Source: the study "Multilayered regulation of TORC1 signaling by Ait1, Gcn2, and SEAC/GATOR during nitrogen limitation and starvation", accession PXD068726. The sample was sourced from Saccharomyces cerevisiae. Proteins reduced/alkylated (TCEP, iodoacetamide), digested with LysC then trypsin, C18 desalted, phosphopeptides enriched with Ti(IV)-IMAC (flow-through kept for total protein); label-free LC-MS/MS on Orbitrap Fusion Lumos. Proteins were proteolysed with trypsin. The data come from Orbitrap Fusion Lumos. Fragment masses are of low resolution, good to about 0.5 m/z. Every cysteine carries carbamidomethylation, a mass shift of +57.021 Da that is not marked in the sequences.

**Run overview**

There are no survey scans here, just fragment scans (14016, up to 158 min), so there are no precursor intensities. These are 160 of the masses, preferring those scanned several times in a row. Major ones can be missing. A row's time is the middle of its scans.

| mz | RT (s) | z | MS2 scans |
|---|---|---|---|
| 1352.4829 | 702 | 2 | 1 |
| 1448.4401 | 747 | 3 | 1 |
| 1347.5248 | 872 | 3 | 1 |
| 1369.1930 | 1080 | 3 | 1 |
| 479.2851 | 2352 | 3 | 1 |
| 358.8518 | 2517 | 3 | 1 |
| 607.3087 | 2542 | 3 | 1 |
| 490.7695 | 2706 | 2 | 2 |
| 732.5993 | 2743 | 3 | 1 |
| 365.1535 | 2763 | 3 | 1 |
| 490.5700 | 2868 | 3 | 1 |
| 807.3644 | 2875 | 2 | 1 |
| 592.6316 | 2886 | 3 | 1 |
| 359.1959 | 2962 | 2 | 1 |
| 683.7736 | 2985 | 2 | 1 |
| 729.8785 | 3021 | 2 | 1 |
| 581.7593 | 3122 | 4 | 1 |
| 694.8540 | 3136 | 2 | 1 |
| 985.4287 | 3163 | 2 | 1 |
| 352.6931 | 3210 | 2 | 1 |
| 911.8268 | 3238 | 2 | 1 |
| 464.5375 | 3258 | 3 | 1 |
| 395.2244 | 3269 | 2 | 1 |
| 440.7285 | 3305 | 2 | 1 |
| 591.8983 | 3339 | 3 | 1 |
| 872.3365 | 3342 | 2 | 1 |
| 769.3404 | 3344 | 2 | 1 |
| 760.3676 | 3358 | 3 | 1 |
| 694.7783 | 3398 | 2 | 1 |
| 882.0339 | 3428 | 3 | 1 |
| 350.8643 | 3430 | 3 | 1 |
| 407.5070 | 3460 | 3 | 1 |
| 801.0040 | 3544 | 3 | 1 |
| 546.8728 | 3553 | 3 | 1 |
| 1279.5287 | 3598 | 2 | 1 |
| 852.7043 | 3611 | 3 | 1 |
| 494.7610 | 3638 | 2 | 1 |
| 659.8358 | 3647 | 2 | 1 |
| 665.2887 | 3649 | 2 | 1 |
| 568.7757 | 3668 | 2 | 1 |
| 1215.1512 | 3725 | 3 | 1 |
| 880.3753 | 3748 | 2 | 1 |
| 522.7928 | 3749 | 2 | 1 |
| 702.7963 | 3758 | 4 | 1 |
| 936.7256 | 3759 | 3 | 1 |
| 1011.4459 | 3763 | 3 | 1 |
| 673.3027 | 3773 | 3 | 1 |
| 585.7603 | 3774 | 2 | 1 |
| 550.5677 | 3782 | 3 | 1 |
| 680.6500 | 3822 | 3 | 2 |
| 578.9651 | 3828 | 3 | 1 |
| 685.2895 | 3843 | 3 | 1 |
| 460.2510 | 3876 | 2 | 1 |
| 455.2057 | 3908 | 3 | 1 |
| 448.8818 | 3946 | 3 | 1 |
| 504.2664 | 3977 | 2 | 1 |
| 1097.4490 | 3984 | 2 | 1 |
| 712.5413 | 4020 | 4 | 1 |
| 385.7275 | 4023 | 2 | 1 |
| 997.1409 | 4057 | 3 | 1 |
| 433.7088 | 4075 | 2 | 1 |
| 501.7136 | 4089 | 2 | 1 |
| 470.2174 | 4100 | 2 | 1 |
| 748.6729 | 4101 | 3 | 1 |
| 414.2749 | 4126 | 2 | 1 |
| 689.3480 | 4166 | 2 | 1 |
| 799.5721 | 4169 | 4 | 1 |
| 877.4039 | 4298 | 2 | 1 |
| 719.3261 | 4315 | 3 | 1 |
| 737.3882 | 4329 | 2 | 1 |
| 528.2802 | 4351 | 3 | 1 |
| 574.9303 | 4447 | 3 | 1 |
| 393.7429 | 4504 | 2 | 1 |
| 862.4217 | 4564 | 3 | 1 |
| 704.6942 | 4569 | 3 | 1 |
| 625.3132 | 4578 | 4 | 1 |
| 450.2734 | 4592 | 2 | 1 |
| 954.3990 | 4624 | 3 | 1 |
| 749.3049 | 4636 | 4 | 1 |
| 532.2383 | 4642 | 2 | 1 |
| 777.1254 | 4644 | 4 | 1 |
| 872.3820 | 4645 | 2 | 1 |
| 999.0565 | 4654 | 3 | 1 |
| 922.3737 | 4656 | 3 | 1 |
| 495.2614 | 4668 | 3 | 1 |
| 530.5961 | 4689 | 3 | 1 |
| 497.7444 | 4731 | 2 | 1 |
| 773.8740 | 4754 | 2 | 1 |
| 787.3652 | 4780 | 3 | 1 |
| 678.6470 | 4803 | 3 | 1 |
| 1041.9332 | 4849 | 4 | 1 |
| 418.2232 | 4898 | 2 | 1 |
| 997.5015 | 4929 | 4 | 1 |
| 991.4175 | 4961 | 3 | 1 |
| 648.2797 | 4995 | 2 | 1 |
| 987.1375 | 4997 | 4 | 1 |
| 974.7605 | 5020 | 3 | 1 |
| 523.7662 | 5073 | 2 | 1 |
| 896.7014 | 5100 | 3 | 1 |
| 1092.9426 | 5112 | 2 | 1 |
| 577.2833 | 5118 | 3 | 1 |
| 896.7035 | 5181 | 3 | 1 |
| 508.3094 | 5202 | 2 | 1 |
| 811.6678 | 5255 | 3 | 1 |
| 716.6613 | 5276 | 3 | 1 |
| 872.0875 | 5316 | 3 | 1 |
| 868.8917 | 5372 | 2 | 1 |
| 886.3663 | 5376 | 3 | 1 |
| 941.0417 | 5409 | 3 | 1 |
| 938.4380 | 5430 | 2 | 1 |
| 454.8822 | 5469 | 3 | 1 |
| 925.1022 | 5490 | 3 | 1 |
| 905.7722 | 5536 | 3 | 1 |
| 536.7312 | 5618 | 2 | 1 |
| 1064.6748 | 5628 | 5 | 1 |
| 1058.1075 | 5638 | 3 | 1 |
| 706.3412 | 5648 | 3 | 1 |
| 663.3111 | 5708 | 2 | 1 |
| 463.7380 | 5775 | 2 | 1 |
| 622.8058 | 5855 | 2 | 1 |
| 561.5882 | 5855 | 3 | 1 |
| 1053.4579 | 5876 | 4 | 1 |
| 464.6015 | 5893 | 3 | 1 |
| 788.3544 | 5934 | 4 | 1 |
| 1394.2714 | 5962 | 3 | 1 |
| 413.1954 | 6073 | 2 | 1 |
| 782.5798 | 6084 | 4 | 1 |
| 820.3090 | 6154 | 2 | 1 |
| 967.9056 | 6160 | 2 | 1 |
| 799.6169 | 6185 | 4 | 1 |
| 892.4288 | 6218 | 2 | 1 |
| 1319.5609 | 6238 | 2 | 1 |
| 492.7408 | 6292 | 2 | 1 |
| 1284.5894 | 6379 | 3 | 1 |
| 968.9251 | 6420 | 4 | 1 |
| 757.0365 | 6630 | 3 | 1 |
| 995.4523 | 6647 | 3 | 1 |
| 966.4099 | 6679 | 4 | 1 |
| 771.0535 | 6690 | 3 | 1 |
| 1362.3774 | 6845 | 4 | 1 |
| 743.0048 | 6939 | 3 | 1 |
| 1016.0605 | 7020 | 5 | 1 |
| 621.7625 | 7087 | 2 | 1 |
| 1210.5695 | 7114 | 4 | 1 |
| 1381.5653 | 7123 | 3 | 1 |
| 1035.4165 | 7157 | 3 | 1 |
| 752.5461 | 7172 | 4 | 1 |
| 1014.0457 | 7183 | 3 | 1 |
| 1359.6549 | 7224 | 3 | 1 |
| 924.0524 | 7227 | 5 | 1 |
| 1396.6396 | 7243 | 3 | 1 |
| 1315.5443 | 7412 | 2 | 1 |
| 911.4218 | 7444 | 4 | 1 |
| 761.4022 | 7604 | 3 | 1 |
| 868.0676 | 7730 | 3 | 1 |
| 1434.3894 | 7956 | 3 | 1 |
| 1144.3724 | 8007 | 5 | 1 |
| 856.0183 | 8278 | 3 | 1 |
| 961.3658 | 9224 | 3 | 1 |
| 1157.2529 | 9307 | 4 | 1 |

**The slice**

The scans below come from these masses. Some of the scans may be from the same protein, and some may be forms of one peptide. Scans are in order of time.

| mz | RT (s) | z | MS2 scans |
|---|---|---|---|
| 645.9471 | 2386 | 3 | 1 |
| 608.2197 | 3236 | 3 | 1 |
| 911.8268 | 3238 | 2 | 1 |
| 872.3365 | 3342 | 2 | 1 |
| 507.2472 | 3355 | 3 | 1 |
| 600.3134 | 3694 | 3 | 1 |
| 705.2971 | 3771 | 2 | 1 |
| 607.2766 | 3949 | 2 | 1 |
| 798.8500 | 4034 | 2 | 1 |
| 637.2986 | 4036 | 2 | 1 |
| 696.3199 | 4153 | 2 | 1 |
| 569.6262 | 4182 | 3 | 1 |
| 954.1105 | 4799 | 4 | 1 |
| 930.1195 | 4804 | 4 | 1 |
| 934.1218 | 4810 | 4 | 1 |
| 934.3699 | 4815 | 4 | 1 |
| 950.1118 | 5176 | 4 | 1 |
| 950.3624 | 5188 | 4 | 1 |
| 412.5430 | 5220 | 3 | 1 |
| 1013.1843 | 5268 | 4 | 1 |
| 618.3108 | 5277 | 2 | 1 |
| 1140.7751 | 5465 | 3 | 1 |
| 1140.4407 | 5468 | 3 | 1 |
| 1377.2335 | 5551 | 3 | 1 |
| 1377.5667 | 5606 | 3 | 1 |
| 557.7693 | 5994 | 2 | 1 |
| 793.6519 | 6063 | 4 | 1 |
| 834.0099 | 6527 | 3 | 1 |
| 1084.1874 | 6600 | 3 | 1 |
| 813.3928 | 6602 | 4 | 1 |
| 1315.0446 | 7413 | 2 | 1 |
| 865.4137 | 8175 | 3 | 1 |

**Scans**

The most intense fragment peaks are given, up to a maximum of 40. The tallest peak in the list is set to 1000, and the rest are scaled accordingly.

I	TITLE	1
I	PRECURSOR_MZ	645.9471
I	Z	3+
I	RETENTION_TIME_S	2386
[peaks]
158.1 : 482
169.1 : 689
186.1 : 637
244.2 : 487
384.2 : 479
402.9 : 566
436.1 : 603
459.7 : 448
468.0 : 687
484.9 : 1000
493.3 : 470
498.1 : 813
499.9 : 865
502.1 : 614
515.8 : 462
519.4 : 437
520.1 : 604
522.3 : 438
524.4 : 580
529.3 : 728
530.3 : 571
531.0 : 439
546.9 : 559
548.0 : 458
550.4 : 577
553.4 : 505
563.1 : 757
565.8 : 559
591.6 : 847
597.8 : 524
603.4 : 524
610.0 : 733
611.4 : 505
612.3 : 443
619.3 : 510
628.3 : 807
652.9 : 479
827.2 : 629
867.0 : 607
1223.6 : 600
Rank 1: NADTNVGDT[Phospho]PDHTQDKK, probability 0.85
Protein: ATP-dependent RNA helicase DOB1 (MTR4, P47047)
Assigned peaks: a2 at 158.1, b2 at 186.1, y9^3 or b4-H2O at 384.2, y8^2 or b9^2 at 484.9, b10-H2O^2 at 524.4, y5 at 619.3

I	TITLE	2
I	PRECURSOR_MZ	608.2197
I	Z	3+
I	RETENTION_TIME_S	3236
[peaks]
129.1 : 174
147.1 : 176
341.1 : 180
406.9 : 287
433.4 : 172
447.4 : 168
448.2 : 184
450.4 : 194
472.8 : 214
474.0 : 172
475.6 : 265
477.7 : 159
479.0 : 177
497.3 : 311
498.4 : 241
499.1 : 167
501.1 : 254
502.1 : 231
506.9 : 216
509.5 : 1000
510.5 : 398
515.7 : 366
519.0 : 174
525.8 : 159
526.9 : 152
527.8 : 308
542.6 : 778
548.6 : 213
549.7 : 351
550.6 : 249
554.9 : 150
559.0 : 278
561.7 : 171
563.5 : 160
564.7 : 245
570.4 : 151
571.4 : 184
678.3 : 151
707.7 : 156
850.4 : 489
Rank 1: NGKDS[Phospho]DEFGDDDDGEK, probability 0.90
Protein: Ribosomal RNA-processing protein 12 (RRP12, Q12754)
Assigned peaks: y1-H2O at 129.1, y1 at 147.1, y4 at 448.2, y9^2 at 499.1, b9-H2O^2 at 506.9, b9^2 at 515.7, y15^3 at 570.4, y6 at 678.3, y8 at 850.4

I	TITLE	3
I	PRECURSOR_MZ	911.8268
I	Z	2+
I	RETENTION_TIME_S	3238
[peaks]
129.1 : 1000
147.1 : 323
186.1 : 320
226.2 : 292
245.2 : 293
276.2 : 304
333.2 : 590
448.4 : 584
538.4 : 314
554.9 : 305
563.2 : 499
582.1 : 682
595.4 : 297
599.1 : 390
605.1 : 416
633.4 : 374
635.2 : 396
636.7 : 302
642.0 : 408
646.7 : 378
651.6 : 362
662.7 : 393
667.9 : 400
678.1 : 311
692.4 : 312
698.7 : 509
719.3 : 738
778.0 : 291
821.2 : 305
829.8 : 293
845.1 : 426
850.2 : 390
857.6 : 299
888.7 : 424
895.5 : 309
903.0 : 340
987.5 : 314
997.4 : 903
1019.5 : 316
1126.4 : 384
Same neutral mass as scan 2, in a different charge state and at about the same time. Recurring here: that scan's y1, y6 and y8.
Rank 1: NGKDS[Phospho]DEFGDDDDGEK, probability 0.99
Protein: Ribosomal RNA-processing protein 12 (RRP12, Q12754)
Assigned peaks: y1-H2O at 129.1, y1 at 147.1, y2 at 276.2, y3 at 333.2, y5 at 563.2, b5 at 582.1, y6 at 678.1, b15-H2O^2 at 829.8, y8 at 850.2, p-H2O^2 at 903.0, y9 at 997.4, y10 at 1126.4

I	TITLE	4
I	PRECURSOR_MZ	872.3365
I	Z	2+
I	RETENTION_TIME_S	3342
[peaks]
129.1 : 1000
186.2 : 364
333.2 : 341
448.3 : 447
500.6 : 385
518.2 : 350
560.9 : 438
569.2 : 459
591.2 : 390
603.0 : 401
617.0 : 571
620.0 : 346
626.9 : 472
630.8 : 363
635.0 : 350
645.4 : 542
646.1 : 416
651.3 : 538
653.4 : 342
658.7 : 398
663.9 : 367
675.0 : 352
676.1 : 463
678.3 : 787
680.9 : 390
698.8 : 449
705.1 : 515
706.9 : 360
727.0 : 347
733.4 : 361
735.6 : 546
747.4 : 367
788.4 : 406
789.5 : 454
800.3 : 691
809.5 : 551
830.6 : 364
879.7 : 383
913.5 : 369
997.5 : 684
Relative to scan 3, the neutral mass is about 78.98 Da lighter. The peaks in common include scan 3's y3, y6 and y9.
Rank 1: N[Deamidated]GKDSDEFGDDDDGEK, probability 0.60
Protein: Ribosomal RNA-processing protein 12 (RRP12, Q12754), if the peptide is right
Assigned peaks: y3 at 333.2, y4 at 448.3, y6 at 678.3, b7 at 747.4, y9 at 997.5

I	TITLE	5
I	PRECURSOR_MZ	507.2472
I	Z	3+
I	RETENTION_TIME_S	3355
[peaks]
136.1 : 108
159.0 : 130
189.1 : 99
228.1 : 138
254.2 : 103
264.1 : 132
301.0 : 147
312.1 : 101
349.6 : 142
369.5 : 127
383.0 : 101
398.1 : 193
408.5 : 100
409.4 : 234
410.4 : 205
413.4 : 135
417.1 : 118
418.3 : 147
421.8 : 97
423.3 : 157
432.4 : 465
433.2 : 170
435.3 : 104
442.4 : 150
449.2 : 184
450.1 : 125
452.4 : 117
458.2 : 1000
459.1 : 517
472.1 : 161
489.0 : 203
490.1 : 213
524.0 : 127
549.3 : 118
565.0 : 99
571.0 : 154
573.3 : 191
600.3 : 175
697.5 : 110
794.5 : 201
Rank 1: ASSEPSS[Phospho]PPPISRK, probability 0.70
Protein: Serine/threonine-protein kinase PKH3 (PKH3, Q03306), if the peptide is right
Assigned peaks: b2 at 159.0, y7^2 at 398.1, y8-H3PO4^2 at 432.4, b5 at 472.1, y10^2 at 573.3, y5 at 600.3, y6 at 697.5, y7 at 794.5

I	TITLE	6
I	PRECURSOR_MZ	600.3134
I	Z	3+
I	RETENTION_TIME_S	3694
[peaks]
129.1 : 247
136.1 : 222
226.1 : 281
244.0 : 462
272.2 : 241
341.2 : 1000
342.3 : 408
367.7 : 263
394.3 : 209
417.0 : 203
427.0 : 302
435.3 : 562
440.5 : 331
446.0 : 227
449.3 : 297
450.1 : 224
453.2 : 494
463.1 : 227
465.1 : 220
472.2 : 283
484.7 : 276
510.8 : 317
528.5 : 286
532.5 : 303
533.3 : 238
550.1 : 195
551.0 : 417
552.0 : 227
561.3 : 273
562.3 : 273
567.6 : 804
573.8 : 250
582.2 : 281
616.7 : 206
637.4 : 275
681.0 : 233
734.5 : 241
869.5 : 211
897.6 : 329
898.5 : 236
Rank 1: no peptide assigned

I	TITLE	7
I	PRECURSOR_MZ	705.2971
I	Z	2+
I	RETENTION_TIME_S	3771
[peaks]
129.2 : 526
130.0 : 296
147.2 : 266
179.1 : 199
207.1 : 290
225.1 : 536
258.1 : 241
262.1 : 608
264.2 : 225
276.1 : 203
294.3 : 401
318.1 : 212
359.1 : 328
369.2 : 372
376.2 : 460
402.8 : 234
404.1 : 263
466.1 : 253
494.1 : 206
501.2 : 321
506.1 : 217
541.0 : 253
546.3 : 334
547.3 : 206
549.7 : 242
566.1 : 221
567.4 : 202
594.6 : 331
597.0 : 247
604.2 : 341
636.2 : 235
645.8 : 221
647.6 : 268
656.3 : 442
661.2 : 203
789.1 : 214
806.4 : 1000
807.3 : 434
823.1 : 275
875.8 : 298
Rank 1: HSS[Phospho]PDPYGINDK, probability 0.95
Protein: U3 small nucleolar RNA-associated protein MPP10 (MPP10, P47083)
Assigned peaks: y1-H2O at 129.2, y1 at 147.2, b2-H2O at 207.1, b2 at 225.1, y2 at 262.1, b3-H3PO4 at 294.3, y3 at 376.2, y5 at 546.3, b5 at 604.2, p-H3PO4^2 at 656.3, y7 at 806.4, y7 M+1 at 807.3

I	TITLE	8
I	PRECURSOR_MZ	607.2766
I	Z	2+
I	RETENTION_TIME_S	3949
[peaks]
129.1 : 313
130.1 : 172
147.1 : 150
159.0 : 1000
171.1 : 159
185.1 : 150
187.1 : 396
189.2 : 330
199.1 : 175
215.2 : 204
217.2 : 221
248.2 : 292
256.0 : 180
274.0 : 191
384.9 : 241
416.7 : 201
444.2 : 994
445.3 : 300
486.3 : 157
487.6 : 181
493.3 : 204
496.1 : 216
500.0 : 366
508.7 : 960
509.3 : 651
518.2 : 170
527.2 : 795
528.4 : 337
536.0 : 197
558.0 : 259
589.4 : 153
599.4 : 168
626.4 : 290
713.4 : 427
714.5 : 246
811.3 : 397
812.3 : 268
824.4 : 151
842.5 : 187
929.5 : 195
Rank 1: DASESVT[Phospho]PVTK, probability 0.98
Protein: Phosphatidate cytidylyltransferase (CDS1, P38221)
Assigned peaks: y1-H2O at 129.1, y1 at 147.1, a2 at 159.0, b2 at 187.1, y2 at 248.2, b3-H2O at 256.0, b3 at 274.0, b4-H2O at 384.9, y4 at 444.2, y4 M+1 at 445.3, y5-H3PO4 at 527.2, y5-H3PO4 M+1 at 528.4, b6 at 589.4, y6-H3PO4 at 626.4, y7-H3PO4 at 713.4, y7-H3PO4 M+1 at 714.5, y7 at 811.3, y7 M+1 at 812.3, y8-H3PO4 at 842.5, y9-H3PO4 at 929.5

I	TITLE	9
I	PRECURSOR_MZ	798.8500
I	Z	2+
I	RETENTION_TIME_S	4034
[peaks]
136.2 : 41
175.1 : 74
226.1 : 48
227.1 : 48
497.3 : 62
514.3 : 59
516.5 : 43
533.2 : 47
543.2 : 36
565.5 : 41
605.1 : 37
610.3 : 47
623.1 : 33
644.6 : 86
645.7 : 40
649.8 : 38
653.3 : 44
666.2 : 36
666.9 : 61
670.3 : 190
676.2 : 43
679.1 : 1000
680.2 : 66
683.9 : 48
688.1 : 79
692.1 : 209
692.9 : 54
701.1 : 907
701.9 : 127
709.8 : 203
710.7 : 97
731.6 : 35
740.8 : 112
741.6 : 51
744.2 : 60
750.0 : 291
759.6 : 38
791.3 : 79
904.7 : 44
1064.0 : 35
Rank 1: S[Phospho]RTTS[Phospho]LGNSGSTIR, probability 0.25 / SRT[Phospho]TS[Phospho]LGNSGSTIR, probability 0.15 / S[Phospho]RT[Phospho]TSLGNSGSTIR, probability 0.15 / S[Phospho]RTT[Phospho]SLGNSGSTIR, probability 0.10
The fragments leave the site open.
Protein: Eisosome protein SEG2 (SEG2, P34250), if the peptide is right
Assigned peaks for the first candidate: y1 at 175.1, b2-H3PO4 at 226.1, y5 at 533.2, y13-H3PO4^2 at 666.2, b5-NH3 at 676.2, p-H3PO4^2 at 750.0, y8 at 791.3

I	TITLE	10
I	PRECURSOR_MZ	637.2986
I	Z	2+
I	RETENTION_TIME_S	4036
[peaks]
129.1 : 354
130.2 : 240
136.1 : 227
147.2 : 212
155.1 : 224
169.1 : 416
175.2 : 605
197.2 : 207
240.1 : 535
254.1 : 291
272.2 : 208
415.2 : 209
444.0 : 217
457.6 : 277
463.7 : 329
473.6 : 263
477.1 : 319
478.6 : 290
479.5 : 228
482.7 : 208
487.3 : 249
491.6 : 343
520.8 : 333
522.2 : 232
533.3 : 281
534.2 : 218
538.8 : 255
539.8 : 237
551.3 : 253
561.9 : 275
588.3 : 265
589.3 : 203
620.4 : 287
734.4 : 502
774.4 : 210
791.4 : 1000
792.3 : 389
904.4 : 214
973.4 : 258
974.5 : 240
Rank 1: TTS[Phospho]LGNSGSTIR, probability 0.65 / TT[Phospho]SLGNSGSTIR, probability 0.20 / T[Phospho]TSLGNSGSTIR, probability 0.15
The fragments leave the site open.
Protein: Eisosome protein SEG2 (SEG2, P34250)
Assigned peaks for the first candidate: y1 or a2 at 175.2, b3-H3PO4 at 272.2, y10-H3PO4^2 at 487.3, b5-H2O at 522.2, y5 at 533.3, p-H3PO4^2 at 588.3, y6 at 620.4, y7 at 734.4, y8-NH3 at 774.4, y8 at 791.4, y8 M+1 at 792.3, y9 at 904.4, y10-H3PO4 at 973.4

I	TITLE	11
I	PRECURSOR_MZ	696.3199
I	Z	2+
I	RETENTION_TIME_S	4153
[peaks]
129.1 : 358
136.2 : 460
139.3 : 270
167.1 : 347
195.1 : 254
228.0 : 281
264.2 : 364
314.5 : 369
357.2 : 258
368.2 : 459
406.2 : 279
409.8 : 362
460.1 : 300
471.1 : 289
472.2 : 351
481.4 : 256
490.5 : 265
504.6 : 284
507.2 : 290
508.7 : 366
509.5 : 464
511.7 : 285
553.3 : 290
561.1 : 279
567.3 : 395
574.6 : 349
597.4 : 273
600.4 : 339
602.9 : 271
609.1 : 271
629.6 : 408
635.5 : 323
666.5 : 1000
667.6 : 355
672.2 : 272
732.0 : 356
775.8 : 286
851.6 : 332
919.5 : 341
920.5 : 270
Rank 1: ASSEPSS[Phospho]PPPISR, probability 0.80 / ASSEPS[Phospho]SPPPISR, probability 0.15
The fragments leave the site open.
Protein: Serine/threonine-protein kinase PKH3 (PKH3, Q03306)
Assigned peaks for the first candidate: b3-H2O at 228.0, b4-H2O or y3-H2O at 357.2, y7-H3PO4^2 at 368.2, y4 or b5 at 472.2, y9^2 at 509.5, y6 at 666.5, y6 M+1 at 667.6, y9-H3PO4 or b10-H3PO4 at 919.5

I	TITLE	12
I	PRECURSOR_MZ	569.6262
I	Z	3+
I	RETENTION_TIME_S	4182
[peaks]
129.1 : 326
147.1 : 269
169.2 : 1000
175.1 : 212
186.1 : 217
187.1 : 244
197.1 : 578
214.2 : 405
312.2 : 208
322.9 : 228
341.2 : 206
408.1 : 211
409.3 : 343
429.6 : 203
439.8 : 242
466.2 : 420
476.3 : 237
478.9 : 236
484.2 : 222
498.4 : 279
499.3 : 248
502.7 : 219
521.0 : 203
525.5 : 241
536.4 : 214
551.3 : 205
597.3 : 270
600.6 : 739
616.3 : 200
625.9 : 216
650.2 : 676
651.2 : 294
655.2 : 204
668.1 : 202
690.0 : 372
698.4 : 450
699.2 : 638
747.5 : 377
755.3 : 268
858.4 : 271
Rank 1: VNPVGS[Phospho]SKLEQNNIK, probability 0.60 / VNPVGSS[Phospho]KLEQNNIK, probability 0.40
The fragments leave the site open.
Protein: Putative serine/threonine-protein kinase YPL150W (YPL150W, Q12152)
Assigned peaks for the first candidate: y1-H2O at 129.1, y1 at 147.1, a2 at 186.1, b2-NH3 at 197.1, b2 at 214.2, b7-H3PO4^2 at 312.2, y7^2 at 429.6, y13-H3PO4^3 or y12^3 at 466.2, y11-H3PO4^2 at 600.6, y5 at 616.3, y12-H3PO4^2 at 650.2, y12^2 at 699.2, y13^2 at 747.5, y7 at 858.4

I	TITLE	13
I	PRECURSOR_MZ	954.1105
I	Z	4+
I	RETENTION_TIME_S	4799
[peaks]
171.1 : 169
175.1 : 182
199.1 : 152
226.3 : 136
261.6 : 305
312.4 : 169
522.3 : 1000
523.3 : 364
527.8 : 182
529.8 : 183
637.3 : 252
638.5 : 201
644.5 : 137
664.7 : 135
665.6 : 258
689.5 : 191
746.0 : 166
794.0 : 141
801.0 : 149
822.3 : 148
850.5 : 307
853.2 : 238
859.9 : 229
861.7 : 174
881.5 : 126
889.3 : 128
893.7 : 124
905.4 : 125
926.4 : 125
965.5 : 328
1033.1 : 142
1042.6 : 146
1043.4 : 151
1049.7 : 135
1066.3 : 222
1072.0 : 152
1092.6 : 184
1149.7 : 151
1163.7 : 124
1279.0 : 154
Rank 1: SGS[Phospho]TTDDDKGSDKEDVM[Oxidation]GDGS[Phospho]NDDDEDNVDPLHR, probability 0.20 / SGSTTDDDKGS[Phospho]DKEDVM[Oxidation]GDGS[Phospho]NDDDEDNVDPLHR, probability 0.15 / S[Phospho]GSTTDDDKGSDKEDVM[Oxidation]GDGS[Phospho]NDDDEDNVDPLHR, probability 0.15 / SGSTT[Phospho]DDDKGSDKEDVM[Oxidation]GDGS[Phospho]NDDDEDNVDPLHR, probability 0.15
The fragments leave the site open.
Protein: Transcriptional regulatory protein DOT6 (DOT6, P40059), if the peptide is right
Assigned peaks for the first candidate: y1 at 175.1, y4^2 at 261.6, y4 at 522.3, y4 M+1 at 523.3, y5 at 637.3, y7 at 850.5, y17-H3PO4^2 at 926.4, y8 at 965.5, y19-H3PO4^2 at 1049.7

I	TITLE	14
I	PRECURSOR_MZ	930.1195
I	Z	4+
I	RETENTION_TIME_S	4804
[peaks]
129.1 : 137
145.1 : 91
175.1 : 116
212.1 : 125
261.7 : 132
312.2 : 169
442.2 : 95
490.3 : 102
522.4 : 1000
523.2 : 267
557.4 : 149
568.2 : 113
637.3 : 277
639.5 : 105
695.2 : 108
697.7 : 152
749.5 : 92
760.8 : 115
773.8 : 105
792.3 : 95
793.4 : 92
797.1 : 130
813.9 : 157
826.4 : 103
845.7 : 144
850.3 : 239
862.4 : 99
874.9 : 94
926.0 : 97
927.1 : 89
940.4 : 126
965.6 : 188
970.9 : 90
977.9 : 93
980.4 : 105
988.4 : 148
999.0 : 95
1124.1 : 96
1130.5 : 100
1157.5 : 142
Rank 1: SGSTTDDDKGSDKEDVMGDGS[Phospho]NDDDEDNVDPLHR, probability 0.30 / SGSTTDDDKGS[Phospho]DKEDVMGDGSNDDDEDNVDPLHR, probability 0.30 / SGS[Phospho]TTDDDKGSDKEDVMGDGSNDDDEDNVDPLHR, probability 0.10 / SGST[Phospho]TDDDKGSDKEDVMGDGSNDDDEDNVDPLHR, probability 0.05
The fragments leave the site open.
Protein: Transcriptional regulatory protein DOT6 (DOT6, P40059), if the peptide is right
Assigned peaks for the first candidate: b2 at 145.1, y1 at 175.1, y4^2 at 261.7, y2 at 312.2, y4 at 522.4, y4 M+1 at 523.2, y5 at 637.3, y8 at 965.6, b19^2 at 970.9, y26^3 at 980.4

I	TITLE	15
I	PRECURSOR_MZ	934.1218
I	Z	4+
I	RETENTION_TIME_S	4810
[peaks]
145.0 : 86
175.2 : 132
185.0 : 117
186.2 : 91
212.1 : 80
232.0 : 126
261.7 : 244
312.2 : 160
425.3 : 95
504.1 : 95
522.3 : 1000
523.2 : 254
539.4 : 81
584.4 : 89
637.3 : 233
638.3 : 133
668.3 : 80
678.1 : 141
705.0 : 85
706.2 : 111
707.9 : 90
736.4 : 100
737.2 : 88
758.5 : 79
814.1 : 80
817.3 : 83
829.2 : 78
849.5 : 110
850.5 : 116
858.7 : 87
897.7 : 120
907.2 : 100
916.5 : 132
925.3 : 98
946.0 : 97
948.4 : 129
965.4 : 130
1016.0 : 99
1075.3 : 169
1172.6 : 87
Rank 1: SGSTTDDDKGS[Phospho]DKEDVM[Oxidation]GDGSNDDDEDNVDPLHR, probability 0.30 / SGST[Phospho]TDDDKGSDKEDVM[Oxidation]GDGSNDDDEDNVDPLHR, probability 0.20 / SGSTT[Phospho]DDDKGSDKEDVM[Oxidation]GDGSNDDDEDNVDPLHR, probability 0.15 / SGSTTDDDKGSDKEDVM[Oxidation]GDGS[Phospho]NDDDEDNVDPLHR, probability 0.10
The fragments leave the site open.
Protein: Transcriptional regulatory protein DOT6 (DOT6, P40059), if the peptide is right
Assigned peaks for the first candidate: b2 at 145.0, y1 at 175.2, b3 at 232.0, y4^2 at 261.7, y2 at 312.2, y3 at 425.3, y4 at 522.3, y4 M+1 at 523.2, y5 at 637.3, y19^3 at 706.2, y6 at 736.4, y15^2 at 849.5, y7 at 850.5, y8-NH3 at 948.4, y8 at 965.4

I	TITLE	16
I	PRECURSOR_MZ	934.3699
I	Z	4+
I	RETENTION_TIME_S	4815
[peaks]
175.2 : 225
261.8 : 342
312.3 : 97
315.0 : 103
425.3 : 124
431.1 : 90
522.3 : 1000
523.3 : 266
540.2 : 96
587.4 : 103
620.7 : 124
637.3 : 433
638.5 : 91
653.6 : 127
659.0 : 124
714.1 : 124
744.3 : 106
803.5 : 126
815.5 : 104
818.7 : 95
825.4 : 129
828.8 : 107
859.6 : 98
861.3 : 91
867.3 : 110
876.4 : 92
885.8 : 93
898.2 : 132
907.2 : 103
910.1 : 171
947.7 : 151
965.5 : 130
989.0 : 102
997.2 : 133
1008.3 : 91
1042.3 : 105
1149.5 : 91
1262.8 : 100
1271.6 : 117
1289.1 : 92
Rank 1: SGSTTDDDKGSDKEDVM[Oxidation]GDGS[Phospho]NDDDEDNVDPLHR picked at isotope +1, probability 0.15 / SGS[Phospho]TTDDDKGSDKEDVM[Oxidation]GDGSNDDDEDNVDPLHR picked at isotope +1, probability 0.15 / SGSTTDDDKGS[Phospho]DKEDVM[Oxidation]GDGSNDDDEDNVDPLHR picked at isotope +1, probability 0.15 / S[Phospho]GSTTDDDKGSDKEDVM[Oxidation]GDGSNDDDEDNVDPLHR picked at isotope +1, probability 0.15
The fragments leave the site open.
Protein: Transcriptional regulatory protein DOT6 (DOT6, P40059), if the peptide is right
Assigned peaks for the first candidate: y1 at 175.2, y4^2 at 261.8, y2 at 312.3, y3 at 425.3, y4 at 522.3, y4 M+1 at 523.3, y5 at 637.3, y5 M+1 at 638.5, y8 at 965.5, b24^2 at 1262.8, b25-H3PO4^2 at 1271.6

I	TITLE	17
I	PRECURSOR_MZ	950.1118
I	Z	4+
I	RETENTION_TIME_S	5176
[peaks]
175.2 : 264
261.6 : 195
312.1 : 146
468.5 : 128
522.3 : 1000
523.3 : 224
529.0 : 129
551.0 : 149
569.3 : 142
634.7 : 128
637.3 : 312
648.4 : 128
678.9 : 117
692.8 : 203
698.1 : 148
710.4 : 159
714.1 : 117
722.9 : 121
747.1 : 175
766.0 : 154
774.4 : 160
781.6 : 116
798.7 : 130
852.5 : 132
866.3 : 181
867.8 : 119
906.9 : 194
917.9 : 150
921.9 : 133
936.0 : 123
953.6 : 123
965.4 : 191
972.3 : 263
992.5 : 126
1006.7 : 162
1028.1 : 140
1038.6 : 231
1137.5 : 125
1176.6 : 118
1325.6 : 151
Rank 1: S[Phospho]GSTTDDDKGS[Phospho]DKEDVMGDGSNDDDEDNVDPLHR, probability 0.05 / SGS[Phospho]TTDDDKGS[Phospho]DKEDVMGDGSNDDDEDNVDPLHR, probability 0.05 / S[Phospho]GS[Phospho]TTDDDKGSDKEDVMGDGSNDDDEDNVDPLHR, probability 0.05 / SGSTT[Phospho]DDDKGS[Phospho]DKEDVMGDGSNDDDEDNVDPLHR, probability 0.05
The fragments leave the site open.
Protein: Transcriptional regulatory protein DOT6 (DOT6, P40059), if the peptide is right
Assigned peaks for the first candidate: y1 at 175.2, y4^2 at 261.6, y2 at 312.1, y4 at 522.3, y4 M+1 at 523.3, y5 at 637.3, b13-H3PO4^2 at 678.9, y16^2 at 906.9, y8 at 965.4

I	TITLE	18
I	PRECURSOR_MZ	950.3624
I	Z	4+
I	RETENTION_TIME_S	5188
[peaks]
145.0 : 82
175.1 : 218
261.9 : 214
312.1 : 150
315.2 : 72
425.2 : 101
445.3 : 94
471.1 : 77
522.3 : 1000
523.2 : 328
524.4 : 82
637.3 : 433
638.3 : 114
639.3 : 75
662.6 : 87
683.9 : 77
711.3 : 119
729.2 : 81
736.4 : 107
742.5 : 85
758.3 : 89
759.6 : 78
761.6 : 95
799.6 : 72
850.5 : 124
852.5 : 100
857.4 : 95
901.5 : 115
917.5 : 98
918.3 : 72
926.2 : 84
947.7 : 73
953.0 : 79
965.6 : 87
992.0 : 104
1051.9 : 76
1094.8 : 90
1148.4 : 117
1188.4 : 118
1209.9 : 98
Rank 1: SGS[Phospho]TTDDDKGSDKEDVMGDGS[Phospho]NDDDEDNVDPLHR picked at isotope +1, probability 0.25 / SGSTTDDDKGS[Phospho]DKEDVMGDGS[Phospho]NDDDEDNVDPLHR picked at isotope +1, probability 0.25 / SGST[Phospho]TDDDKGSDKEDVMGDGS[Phospho]NDDDEDNVDPLHR picked at isotope +1, probability 0.15 / SGSTT[Phospho]DDDKGSDKEDVMGDGS[Phospho]NDDDEDNVDPLHR picked at isotope +1, probability 0.15
The fragments leave the site open.
Protein: Transcriptional regulatory protein DOT6 (DOT6, P40059), if the peptide is right
Assigned peaks for the first candidate: b2 at 145.0, y1 at 175.1, y4^2 at 261.9, y2 or b3 at 312.1, b4-H3PO4 at 315.2, y3 at 425.2, b9-H3PO4^2 at 445.3, y4 at 522.3, y4 M+1 at 523.2, y5 at 637.3, y5 M+1 at 638.3, y6 at 736.4, y7 at 850.5, y8 at 965.6, y18-H3PO4^2 at 992.0, y9 at 1094.8, b23-H3PO4^2 at 1188.4

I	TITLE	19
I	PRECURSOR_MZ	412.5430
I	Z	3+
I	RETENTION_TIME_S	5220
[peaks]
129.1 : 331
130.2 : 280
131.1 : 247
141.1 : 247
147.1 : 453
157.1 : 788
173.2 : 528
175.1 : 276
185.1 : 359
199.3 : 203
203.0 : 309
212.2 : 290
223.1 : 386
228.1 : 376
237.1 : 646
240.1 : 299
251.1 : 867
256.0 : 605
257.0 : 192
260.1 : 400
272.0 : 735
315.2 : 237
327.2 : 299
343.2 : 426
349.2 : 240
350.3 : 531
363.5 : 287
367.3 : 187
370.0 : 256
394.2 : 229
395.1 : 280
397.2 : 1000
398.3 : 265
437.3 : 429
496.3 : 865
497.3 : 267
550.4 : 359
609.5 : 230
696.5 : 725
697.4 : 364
Rank 1: SDS[Phospho]AVSIVHLK, probability 0.75 / S[Phospho]DSAVSIVHLK, probability 0.25
The fragments leave the site open.
Protein: Glycerol-3-phosphate dehydrogenase [NAD(+)] 2, mitochondrial (GPD2, P41911)
Assigned peaks for the first candidate: y1-H2O at 129.1, y1 at 147.1, a2 at 175.1, b2-H2O at 185.1, y3^2 at 199.3, b2 at 203.0, y2 at 260.1, y6^2 at 349.2, b3 at 370.0, y3 at 397.2, y4 at 496.3, y4 M+1 at 497.3, y5 at 609.5, y6 at 696.5, y6 M+1 at 697.4

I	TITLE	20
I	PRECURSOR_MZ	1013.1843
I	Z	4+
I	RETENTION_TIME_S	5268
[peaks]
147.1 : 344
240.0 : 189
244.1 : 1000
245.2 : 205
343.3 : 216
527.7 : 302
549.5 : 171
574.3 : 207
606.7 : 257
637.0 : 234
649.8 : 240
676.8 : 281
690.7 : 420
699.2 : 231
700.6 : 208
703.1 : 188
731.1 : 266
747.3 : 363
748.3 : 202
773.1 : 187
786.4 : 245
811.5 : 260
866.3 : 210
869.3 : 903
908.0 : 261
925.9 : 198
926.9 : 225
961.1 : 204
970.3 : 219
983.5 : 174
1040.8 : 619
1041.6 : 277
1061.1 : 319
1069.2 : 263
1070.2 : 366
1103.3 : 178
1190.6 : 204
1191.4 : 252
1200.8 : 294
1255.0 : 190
Rank 1: RNPELTRGEYYNQDNNDGLEEDESES[Phospho]EQEADVPK, probability 0.45 / RNPELTRGEYYNQDNNDGLEEDES[Phospho]ESEQEADVPK, probability 0.45
The fragments leave the site open.
Protein: FK506-binding protein 4 (FPR4, Q06205)
Assigned peaks for the first candidate: y1 at 147.1, y2 at 244.1, y3 at 343.3, b9^2 at 527.7, y11^2 at 649.8, b11^2 at 690.7, b12^2 at 747.3, y7 at 786.4, b13^2 at 811.5, b14^2 or b22-H2O^3 at 869.3, b15^2 at 925.9, b17^2 at 1040.8, b18^2 at 1069.2

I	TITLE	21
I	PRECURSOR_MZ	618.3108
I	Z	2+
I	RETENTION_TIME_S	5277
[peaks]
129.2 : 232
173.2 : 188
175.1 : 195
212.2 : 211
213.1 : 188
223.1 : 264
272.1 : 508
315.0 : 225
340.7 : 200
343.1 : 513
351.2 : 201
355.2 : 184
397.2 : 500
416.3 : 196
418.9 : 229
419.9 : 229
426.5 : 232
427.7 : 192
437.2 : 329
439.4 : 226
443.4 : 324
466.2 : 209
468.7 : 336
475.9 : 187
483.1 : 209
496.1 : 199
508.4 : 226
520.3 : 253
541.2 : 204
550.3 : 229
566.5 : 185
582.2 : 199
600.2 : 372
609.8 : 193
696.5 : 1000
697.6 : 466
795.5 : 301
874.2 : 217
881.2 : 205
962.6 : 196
Rank 1: S[Phospho]DSAVSIVHLK, probability 0.60 / SDS[Phospho]AVSIVHLK, probability 0.40
The fragments leave the site open.
Protein: Glycerol-3-phosphate dehydrogenase [NAD(+)] 2, mitochondrial (GPD2, P41911)
Assigned peaks for the first candidate: y1-H2O at 129.2, b3-H3PO4 at 272.1, b4-H3PO4 at 343.1, y3 at 397.2, y4 or b10-H3PO4^2 at 496.1, y6 at 696.5, y6 M+1 at 697.6, y7 at 795.5

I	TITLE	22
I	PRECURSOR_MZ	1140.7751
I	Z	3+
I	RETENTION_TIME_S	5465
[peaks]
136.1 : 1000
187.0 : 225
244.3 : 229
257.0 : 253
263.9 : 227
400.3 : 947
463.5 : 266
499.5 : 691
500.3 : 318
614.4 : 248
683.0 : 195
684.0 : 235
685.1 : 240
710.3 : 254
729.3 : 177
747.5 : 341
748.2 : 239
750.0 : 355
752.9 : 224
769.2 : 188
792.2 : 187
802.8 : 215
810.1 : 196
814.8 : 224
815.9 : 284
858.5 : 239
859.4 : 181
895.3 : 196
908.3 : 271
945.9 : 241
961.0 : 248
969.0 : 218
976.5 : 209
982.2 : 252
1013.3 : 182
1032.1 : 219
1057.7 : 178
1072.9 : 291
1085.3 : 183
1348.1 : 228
Rank 1: GEYY[Phospho]NQDNNDGLEEDESES[Phospho]EQEADVPKR picked at isotope +1, probability 0.20 / GEYYNQDNNDGLEEDES[Phospho]ES[Phospho]EQEADVPKR picked at isotope +1, probability 0.20 / GEY[Phospho]YNQDNNDGLEEDESES[Phospho]EQEADVPKR picked at isotope +1, probability 0.20 / GEYY[Phospho]NQDNNDGLEEDES[Phospho]ESEQEADVPKR picked at isotope +1, probability 0.15
The fragments leave the site open.
Protein: FK506-binding protein 4 (FPR4, Q06205), if the peptide is right
Assigned peaks for the first candidate: immonium Y at 136.1, b2 at 187.0, y3 at 400.3, y4 at 499.5, y5 at 614.4, y19^3 at 748.2, y23-H2O^2 at 1348.1

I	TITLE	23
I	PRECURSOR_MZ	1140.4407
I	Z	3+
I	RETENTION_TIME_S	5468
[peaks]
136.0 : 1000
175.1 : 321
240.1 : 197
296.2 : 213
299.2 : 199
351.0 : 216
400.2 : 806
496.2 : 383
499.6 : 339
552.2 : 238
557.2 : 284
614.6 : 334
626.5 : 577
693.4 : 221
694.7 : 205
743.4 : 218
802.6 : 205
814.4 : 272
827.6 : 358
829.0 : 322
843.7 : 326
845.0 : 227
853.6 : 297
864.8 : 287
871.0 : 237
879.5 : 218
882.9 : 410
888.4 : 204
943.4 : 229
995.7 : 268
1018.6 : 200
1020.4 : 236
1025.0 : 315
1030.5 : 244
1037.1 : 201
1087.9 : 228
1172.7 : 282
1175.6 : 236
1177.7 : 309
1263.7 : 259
Rank 1: GEYY[Phospho]NQDNNDGLEEDESES[Phospho]EQEADVPKR, probability 0.15 / GEY[Phospho]YNQDNNDGLEEDESES[Phospho]EQEADVPKR, probability 0.10 / GEYY[Phospho]NQDNNDGLEEDES[Phospho]ESEQEADVPKR, probability 0.10 / GEYYNQDNNDGLEEDES[Phospho]ES[Phospho]EQEADVPKR, probability 0.10
The fragments leave the site open.
Protein: FK506-binding protein 4 (FPR4, Q06205), if the peptide is right
Assigned peaks for the first candidate: immonium Y at 136.0, y1 at 175.1, y3 at 400.2, y13-H3PO4^2 at 743.4, y7 at 814.4, y24^3 at 943.4

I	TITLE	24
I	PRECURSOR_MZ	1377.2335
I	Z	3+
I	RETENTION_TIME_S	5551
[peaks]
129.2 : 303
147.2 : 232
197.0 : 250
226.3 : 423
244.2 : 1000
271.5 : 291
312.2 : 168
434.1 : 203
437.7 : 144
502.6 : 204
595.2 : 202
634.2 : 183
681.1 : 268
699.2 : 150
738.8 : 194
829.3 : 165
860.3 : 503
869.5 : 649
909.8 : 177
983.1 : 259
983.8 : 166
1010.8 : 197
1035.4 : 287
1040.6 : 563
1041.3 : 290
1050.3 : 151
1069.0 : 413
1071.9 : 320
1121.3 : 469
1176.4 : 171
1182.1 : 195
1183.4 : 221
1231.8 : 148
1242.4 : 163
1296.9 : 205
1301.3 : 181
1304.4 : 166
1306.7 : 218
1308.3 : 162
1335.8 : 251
Rank 1: RNPELTRGEYYNQDNNDGLEEDES[Phospho]ES[Phospho]EQEADVPK, probability 0.40 / RNPELT[Phospho]RGEYYNQDNNDGLEEDESES[Phospho]EQEADVPK, probability 0.05 / RNPELT[Phospho]RGEYYNQDNNDGLEEDES[Phospho]ESEQEADVPK, probability 0.05
The fragments leave the site open.
Protein: FK506-binding protein 4 (FPR4, Q06205), if the peptide is right
Assigned peaks for the first candidate: a1 or y1-H2O at 129.2, y1 at 147.2, y2-H2O at 226.3, y2 at 244.2, b16^2 at 983.1, b9-H2O at 1035.4, b17^2 at 1040.6, b18^2 at 1069.0

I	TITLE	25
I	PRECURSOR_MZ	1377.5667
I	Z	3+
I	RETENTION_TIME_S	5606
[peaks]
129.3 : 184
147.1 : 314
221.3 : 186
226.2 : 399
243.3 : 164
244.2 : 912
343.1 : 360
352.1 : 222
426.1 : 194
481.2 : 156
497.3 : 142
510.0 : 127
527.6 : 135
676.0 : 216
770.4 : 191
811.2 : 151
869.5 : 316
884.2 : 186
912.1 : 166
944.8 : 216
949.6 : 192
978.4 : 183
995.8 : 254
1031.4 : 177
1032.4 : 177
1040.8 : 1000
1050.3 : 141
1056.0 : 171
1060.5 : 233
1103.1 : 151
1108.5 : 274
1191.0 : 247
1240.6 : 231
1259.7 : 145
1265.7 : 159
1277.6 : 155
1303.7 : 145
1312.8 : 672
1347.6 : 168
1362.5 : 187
Rank 1: RNPELTRGEYYNQDNNDGLEEDES[Phospho]ES[Phospho]EQEADVPK picked at isotope +1, probability 0.35
Protein: FK506-binding protein 4 (FPR4, Q06205), if the peptide is right
Assigned peaks: y1 at 147.1, y2-H2O at 226.2, y2 at 244.2, y3 at 343.1, b4 at 497.3, b9^2 at 527.6, b17-H2O^2 at 1031.4, b17^2 at 1040.8, b11-NH3 at 1362.5

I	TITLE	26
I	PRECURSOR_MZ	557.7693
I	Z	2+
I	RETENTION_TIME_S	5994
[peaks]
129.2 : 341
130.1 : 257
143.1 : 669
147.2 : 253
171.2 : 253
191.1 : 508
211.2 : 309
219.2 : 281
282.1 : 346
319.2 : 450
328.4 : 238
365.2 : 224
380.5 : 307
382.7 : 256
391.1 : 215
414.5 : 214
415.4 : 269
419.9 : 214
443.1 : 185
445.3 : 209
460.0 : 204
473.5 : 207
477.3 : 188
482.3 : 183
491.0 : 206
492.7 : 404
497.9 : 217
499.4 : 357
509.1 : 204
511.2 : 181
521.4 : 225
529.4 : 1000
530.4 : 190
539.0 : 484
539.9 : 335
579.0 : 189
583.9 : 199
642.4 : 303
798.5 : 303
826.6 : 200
Rank 1: SMS[Phospho]SLPIATK, probability 0.60 / SMSS[Phospho]LPIATK, probability 0.20 / S[Phospho]MSSLPIATK, probability 0.15
The fragments leave the site open.
Protein: Protein ZRG17 (ZRG17, P53735)
Assigned peaks for the first candidate: y1-H2O at 129.2, y1 at 147.2, a2 at 191.1, b2 at 219.2, y3 at 319.2, y7^2 at 365.2, p-H3PO4^2 at 509.1, y5 at 529.4, y5 M+1 at 530.4, y6 at 642.4, y8-H3PO4 at 798.5

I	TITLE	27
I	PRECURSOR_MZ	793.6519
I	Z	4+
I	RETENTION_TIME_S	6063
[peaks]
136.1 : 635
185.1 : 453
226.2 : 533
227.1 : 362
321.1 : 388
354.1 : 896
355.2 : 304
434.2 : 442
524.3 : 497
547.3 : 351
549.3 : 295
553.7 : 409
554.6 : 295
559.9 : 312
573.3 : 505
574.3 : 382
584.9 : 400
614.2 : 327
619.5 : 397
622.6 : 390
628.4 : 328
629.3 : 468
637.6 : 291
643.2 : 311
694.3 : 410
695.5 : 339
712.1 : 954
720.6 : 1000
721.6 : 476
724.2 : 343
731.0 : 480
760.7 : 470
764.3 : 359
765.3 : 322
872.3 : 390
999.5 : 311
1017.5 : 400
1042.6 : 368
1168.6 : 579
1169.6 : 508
Rank 1: RSSFAY[Phospho]PQQVAITTTPSSPNSSHVLLSSK picked at isotope +1, probability 0.30 / RS[Phospho]SFAYPQQVAITTTPSSPNSSHVLLSSK picked at isotope +1, probability 0.30 / RSS[Phospho]FAYPQQVAITTTPSSPNSSHVLLSSK picked at isotope +1, probability 0.25
The fragments leave the site open.
Protein: Transcriptional regulatory protein DOT6 (DOT6, P40059)
Assigned peaks for the first candidate: y3 at 321.1, y4 at 434.2, y5 at 547.3, b5 at 549.3, b9^2 at 573.3, y11^2 at 584.9, y18^3 at 619.5, y19^3 at 643.2, y14^2 at 720.6, y17^2 at 872.3, b8 at 1017.5, y11 at 1168.6, y11 M+1 at 1169.6

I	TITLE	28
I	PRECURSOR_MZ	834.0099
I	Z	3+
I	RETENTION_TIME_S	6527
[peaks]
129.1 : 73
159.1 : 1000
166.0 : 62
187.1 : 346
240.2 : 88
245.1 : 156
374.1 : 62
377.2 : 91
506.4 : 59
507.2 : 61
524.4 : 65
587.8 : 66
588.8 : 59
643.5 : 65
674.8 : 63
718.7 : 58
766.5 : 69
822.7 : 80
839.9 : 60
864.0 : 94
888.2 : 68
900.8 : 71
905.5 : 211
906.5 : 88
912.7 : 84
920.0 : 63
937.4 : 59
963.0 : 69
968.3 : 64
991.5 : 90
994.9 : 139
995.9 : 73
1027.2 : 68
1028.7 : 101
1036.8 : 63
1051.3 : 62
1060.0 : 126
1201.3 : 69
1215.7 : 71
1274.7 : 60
Rank 1: unidentified

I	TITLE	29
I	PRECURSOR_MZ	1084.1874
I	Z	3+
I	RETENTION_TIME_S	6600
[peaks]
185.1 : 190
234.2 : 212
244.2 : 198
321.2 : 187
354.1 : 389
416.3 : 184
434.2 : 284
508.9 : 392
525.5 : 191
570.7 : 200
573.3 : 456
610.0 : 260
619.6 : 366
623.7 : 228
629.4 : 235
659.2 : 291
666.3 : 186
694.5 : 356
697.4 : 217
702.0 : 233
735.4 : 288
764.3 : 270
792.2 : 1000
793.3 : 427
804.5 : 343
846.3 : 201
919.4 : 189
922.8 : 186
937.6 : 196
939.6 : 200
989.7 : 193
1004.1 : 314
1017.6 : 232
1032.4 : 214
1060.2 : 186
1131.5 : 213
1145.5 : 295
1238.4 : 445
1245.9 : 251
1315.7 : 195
Rank 1: RSS[Phospho]FAYPQQVAITTTPSSPNSS[Phospho]HVLLSSK, probability 0.20 / RS[Phospho]SFAYPQQVAITTTPSSPNSS[Phospho]HVLLSSK, probability 0.10 / RSS[Phospho]FAYPQQVAITTTPSSPNS[Phospho]SHVLLSSK, probability 0.10 / RSS[Phospho]FAYPQQVAITTTPSS[Phospho]PNSSHVLLSSK, probability 0.10
The fragments leave the site open.
Protein: Transcriptional regulatory protein DOT6 (DOT6, P40059), if the peptide is right
Assigned peaks for the first candidate: y2 at 234.2, b2 at 244.2, y3 at 321.2, y4-H2O at 416.3, y4 at 434.2, b9^2 at 573.3, y12-H3PO4^2 at 619.6, b5 or y6-NH3 at 629.4, b12-H3PO4^2 at 666.3, b6-H3PO4 at 694.5, a6 at 764.3, b6 at 792.2, b6 M+1 at 793.3, b8-H3PO4 or y18-H3PO4^2 at 919.4, y9-H3PO4 at 939.6, y19^2 at 1004.1, b8 at 1017.6, y28^3 at 1032.4, b9 at 1145.5, b11 at 1315.7

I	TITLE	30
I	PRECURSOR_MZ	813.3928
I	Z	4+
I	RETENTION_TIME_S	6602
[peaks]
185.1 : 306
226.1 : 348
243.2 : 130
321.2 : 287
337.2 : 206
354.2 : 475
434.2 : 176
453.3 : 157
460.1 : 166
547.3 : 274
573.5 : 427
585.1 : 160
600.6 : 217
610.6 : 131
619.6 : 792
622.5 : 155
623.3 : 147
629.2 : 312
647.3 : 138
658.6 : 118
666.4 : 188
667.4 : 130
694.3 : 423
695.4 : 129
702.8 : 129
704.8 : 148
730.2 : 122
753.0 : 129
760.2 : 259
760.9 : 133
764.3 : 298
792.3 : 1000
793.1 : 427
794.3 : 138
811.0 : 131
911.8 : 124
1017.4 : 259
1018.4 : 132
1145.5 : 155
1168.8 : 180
Rank 1: RS[Phospho]SFAYPQQVAITTTPSS[Phospho]PNSSHVLLSSK, probability 0.45 / RSS[Phospho]FAYPQQVAITTTPSS[Phospho]PNSSHVLLSSK, probability 0.30 / RS[Phospho]SFAYPQQVAITTTPS[Phospho]SPNSSHVLLSSK, probability 0.05
The fragments leave the site open.
Protein: Transcriptional regulatory protein DOT6 (DOT6, P40059), if the peptide is right
Assigned peaks for the first candidate: b2-H3PO4 at 226.1, y3 at 321.2, y4 at 434.2, b4-H3PO4 or b8-H3PO4^2 at 460.1, y5 at 547.3, b9^2 at 573.5, y11^2 at 585.1, y12-H3PO4^2 at 619.6, b5 at 629.2, b11^2 at 658.6, b6-H3PO4 at 694.3, b6-H3PO4 M+1 at 695.4, y20^3 or y13-H2O^2 at 702.8, y14^2 at 760.2, a6 at 764.3, b6 at 792.3, b6 M+1 at 793.1, y15^2 at 811.0, y17^2 at 911.8, b8 at 1017.4, b8 M+1 at 1018.4, b9 at 1145.5

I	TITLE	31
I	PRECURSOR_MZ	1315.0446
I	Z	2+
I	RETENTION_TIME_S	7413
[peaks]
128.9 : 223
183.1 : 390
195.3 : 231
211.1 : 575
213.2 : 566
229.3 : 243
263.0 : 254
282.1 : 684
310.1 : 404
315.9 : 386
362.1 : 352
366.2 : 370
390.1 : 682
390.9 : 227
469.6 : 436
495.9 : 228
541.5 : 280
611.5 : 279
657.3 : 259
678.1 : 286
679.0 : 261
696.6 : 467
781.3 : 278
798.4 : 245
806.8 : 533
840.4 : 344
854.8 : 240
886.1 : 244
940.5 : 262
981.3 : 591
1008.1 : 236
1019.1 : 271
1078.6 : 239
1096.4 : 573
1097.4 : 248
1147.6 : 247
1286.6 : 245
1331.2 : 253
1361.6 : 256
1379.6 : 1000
Rank 1: DVS[Phospho]PDPIFSPDPADDSSNTSDAGSR, probability 0.50 / DVSPDPIFS[Phospho]PDPADDSSNTSDAGSR, probability 0.40
The fragments leave the site open.
Protein: Transcriptional regulatory protein DOT6 (DOT6, P40059)
Assigned peaks for the first candidate: y4 at 390.1, y4 M+1 at 390.9, b5-H3PO4 at 495.9, b9-H3PO4 at 940.5, y10 at 981.3, y11 at 1096.4, y11 M+1 at 1097.4, y14-H2O at 1361.6, y14 at 1379.6

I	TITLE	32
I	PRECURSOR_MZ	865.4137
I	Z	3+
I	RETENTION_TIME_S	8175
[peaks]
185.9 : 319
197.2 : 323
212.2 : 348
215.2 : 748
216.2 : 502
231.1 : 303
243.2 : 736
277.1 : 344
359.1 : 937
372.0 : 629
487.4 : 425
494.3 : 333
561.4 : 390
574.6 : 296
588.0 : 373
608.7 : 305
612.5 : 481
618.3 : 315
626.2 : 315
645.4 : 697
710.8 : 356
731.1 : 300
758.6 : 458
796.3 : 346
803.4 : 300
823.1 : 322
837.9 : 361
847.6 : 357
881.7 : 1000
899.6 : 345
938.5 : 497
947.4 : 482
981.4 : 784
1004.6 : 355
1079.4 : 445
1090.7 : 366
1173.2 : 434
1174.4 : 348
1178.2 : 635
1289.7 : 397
Rank 1: [Acetyl]-SVPNS[Phospho]KEQSLLDDASTLLLFS[Phospho]K, probability 0.10 / PNVLS[Phospho]DDEELLNGLGSEIMKPSR picked at isotope +1, probability 0.10 / [Acetyl]-SVPNS[Phospho]KEQSLLDDAS[Phospho]TLLLFSK, probability 0.05
Protein: SET domain-containing protein 3 (SET3, P36124), if the peptide is right
Assigned peaks for the first candidate: y4 at 574.6, y11^2 at 645.4, b12^2 at 710.8, y13^2 at 758.6, b15^2 at 847.6, b9-H3PO4 at 981.4, b9 at 1079.4, y11 at 1289.7

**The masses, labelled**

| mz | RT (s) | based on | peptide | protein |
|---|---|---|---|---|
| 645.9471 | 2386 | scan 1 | NADTNVGDT[Phospho]PDHTQDKK | MTR4 |
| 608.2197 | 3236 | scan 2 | NGKDS[Phospho]DEFGDDDDGEK | RRP12 |
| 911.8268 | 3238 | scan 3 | NGKDS[Phospho]DEFGDDDDGEK | RRP12 |
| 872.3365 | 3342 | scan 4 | N[Deamidated]GKDSDEFGDDDDGEK (uncertain) | RRP12, if the peptide is right |
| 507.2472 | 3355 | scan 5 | ASSEPSS[Phospho]PPPISRK (uncertain) | PKH3, if the peptide is right |
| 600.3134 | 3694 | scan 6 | not assigned | - |
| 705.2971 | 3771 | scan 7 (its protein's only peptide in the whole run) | HSS[Phospho]PDPYGINDK | MPP10 (rests on one peptide) |
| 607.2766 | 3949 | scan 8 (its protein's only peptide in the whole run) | DASESVT[Phospho]PVTK | CDS1 (rests on one peptide) |
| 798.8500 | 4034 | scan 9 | S[Phospho]RTTS[Phospho]LGNSGSTIR (only a guess) | SEG2, if the peptide is right |
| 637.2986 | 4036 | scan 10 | TTS[Phospho]LGNSGSTIR (site uncertain) | SEG2 |
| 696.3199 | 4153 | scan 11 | ASSEPSS[Phospho]PPPISR (site uncertain) | PKH3 |
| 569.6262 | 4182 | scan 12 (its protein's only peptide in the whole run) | VNPVGS[Phospho]SKLEQNNIK (site uncertain) | YPL150W (rests on one peptide) |
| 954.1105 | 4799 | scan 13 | SGS[Phospho]TTDDDKGSDKEDVM[Oxidation]GDGS[Phospho]NDDDEDNVDPLHR (only a guess) | DOT6, if the peptide is right |
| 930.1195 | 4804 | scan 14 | SGSTTDDDKGSDKEDVMGDGS[Phospho]NDDDEDNVDPLHR (only a guess) | DOT6, if the peptide is right |
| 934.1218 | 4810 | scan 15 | SGSTTDDDKGS[Phospho]DKEDVM[Oxidation]GDGSNDDDEDNVDPLHR (only a guess) | DOT6, if the peptide is right |
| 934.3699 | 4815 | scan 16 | SGSTTDDDKGSDKEDVM[Oxidation]GDGS[Phospho]NDDDEDNVDPLHR picked at isotope +1 (only a guess) | DOT6, if the peptide is right |
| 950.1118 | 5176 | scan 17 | S[Phospho]GSTTDDDKGS[Phospho]DKEDVMGDGSNDDDEDNVDPLHR (only a guess) | DOT6, if the peptide is right |
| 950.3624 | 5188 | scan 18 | SGS[Phospho]TTDDDKGSDKEDVMGDGS[Phospho]NDDDEDNVDPLHR picked at isotope +1 (only a guess) | DOT6, if the peptide is right |
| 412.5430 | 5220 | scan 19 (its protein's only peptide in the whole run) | SDS[Phospho]AVSIVHLK (site uncertain) | GPD2 (rests on one peptide) |
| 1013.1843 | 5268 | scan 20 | RNPELTRGEYYNQDNNDGLEEDESES[Phospho]EQEADVPK (site uncertain) | FPR4 |
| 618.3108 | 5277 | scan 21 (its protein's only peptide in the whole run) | S[Phospho]DSAVSIVHLK (site uncertain) | GPD2 (rests on one peptide) |
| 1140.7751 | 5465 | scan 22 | GEYY[Phospho]NQDNNDGLEEDESES[Phospho]EQEADVPKR picked at isotope +1 (only a guess) | FPR4, if the peptide is right |
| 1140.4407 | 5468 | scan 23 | GEYY[Phospho]NQDNNDGLEEDESES[Phospho]EQEADVPKR (only a guess) | FPR4, if the peptide is right |
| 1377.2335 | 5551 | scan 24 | RNPELTRGEYYNQDNNDGLEEDES[Phospho]ES[Phospho]EQEADVPK (only a guess) | FPR4, if the peptide is right |
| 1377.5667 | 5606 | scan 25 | RNPELTRGEYYNQDNNDGLEEDES[Phospho]ES[Phospho]EQEADVPK picked at isotope +1 (only a guess) | FPR4, if the peptide is right |
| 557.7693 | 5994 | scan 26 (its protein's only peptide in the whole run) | SMS[Phospho]SLPIATK (site uncertain) | ZRG17 (rests on one peptide) |
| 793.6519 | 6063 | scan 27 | RSSFAY[Phospho]PQQVAITTTPSSPNSSHVLLSSK picked at isotope +1 (site uncertain) | DOT6 |
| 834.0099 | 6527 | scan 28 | not assigned | - |
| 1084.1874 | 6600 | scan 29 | RSS[Phospho]FAYPQQVAITTTPSSPNSS[Phospho]HVLLSSK (only a guess) | DOT6, if the peptide is right |
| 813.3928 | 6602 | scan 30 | RS[Phospho]SFAYPQQVAITTTPSS[Phospho]PNSSHVLLSSK (only a guess) | DOT6, if the peptide is right |
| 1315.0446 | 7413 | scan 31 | DVS[Phospho]PDPIFSPDPADDSSNTSDAGSR (site uncertain) | DOT6 |
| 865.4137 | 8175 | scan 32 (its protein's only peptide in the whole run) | [Acetyl]-SVPNS[Phospho]KEQSLLDDASTLLLFS[Phospho]K (only a guess) | SET3, if the peptide is right (rests on one peptide) |

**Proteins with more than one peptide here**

- Scans 27 and 31: 2 peptides of Transcriptional regulatory protein DOT6 (DOT6, P40059). These scans cover residues 280-308 and 561-585 of its 670 residues. Scans 13, 14, 15, 16, 17, 18, 29 and 30 may belong here too.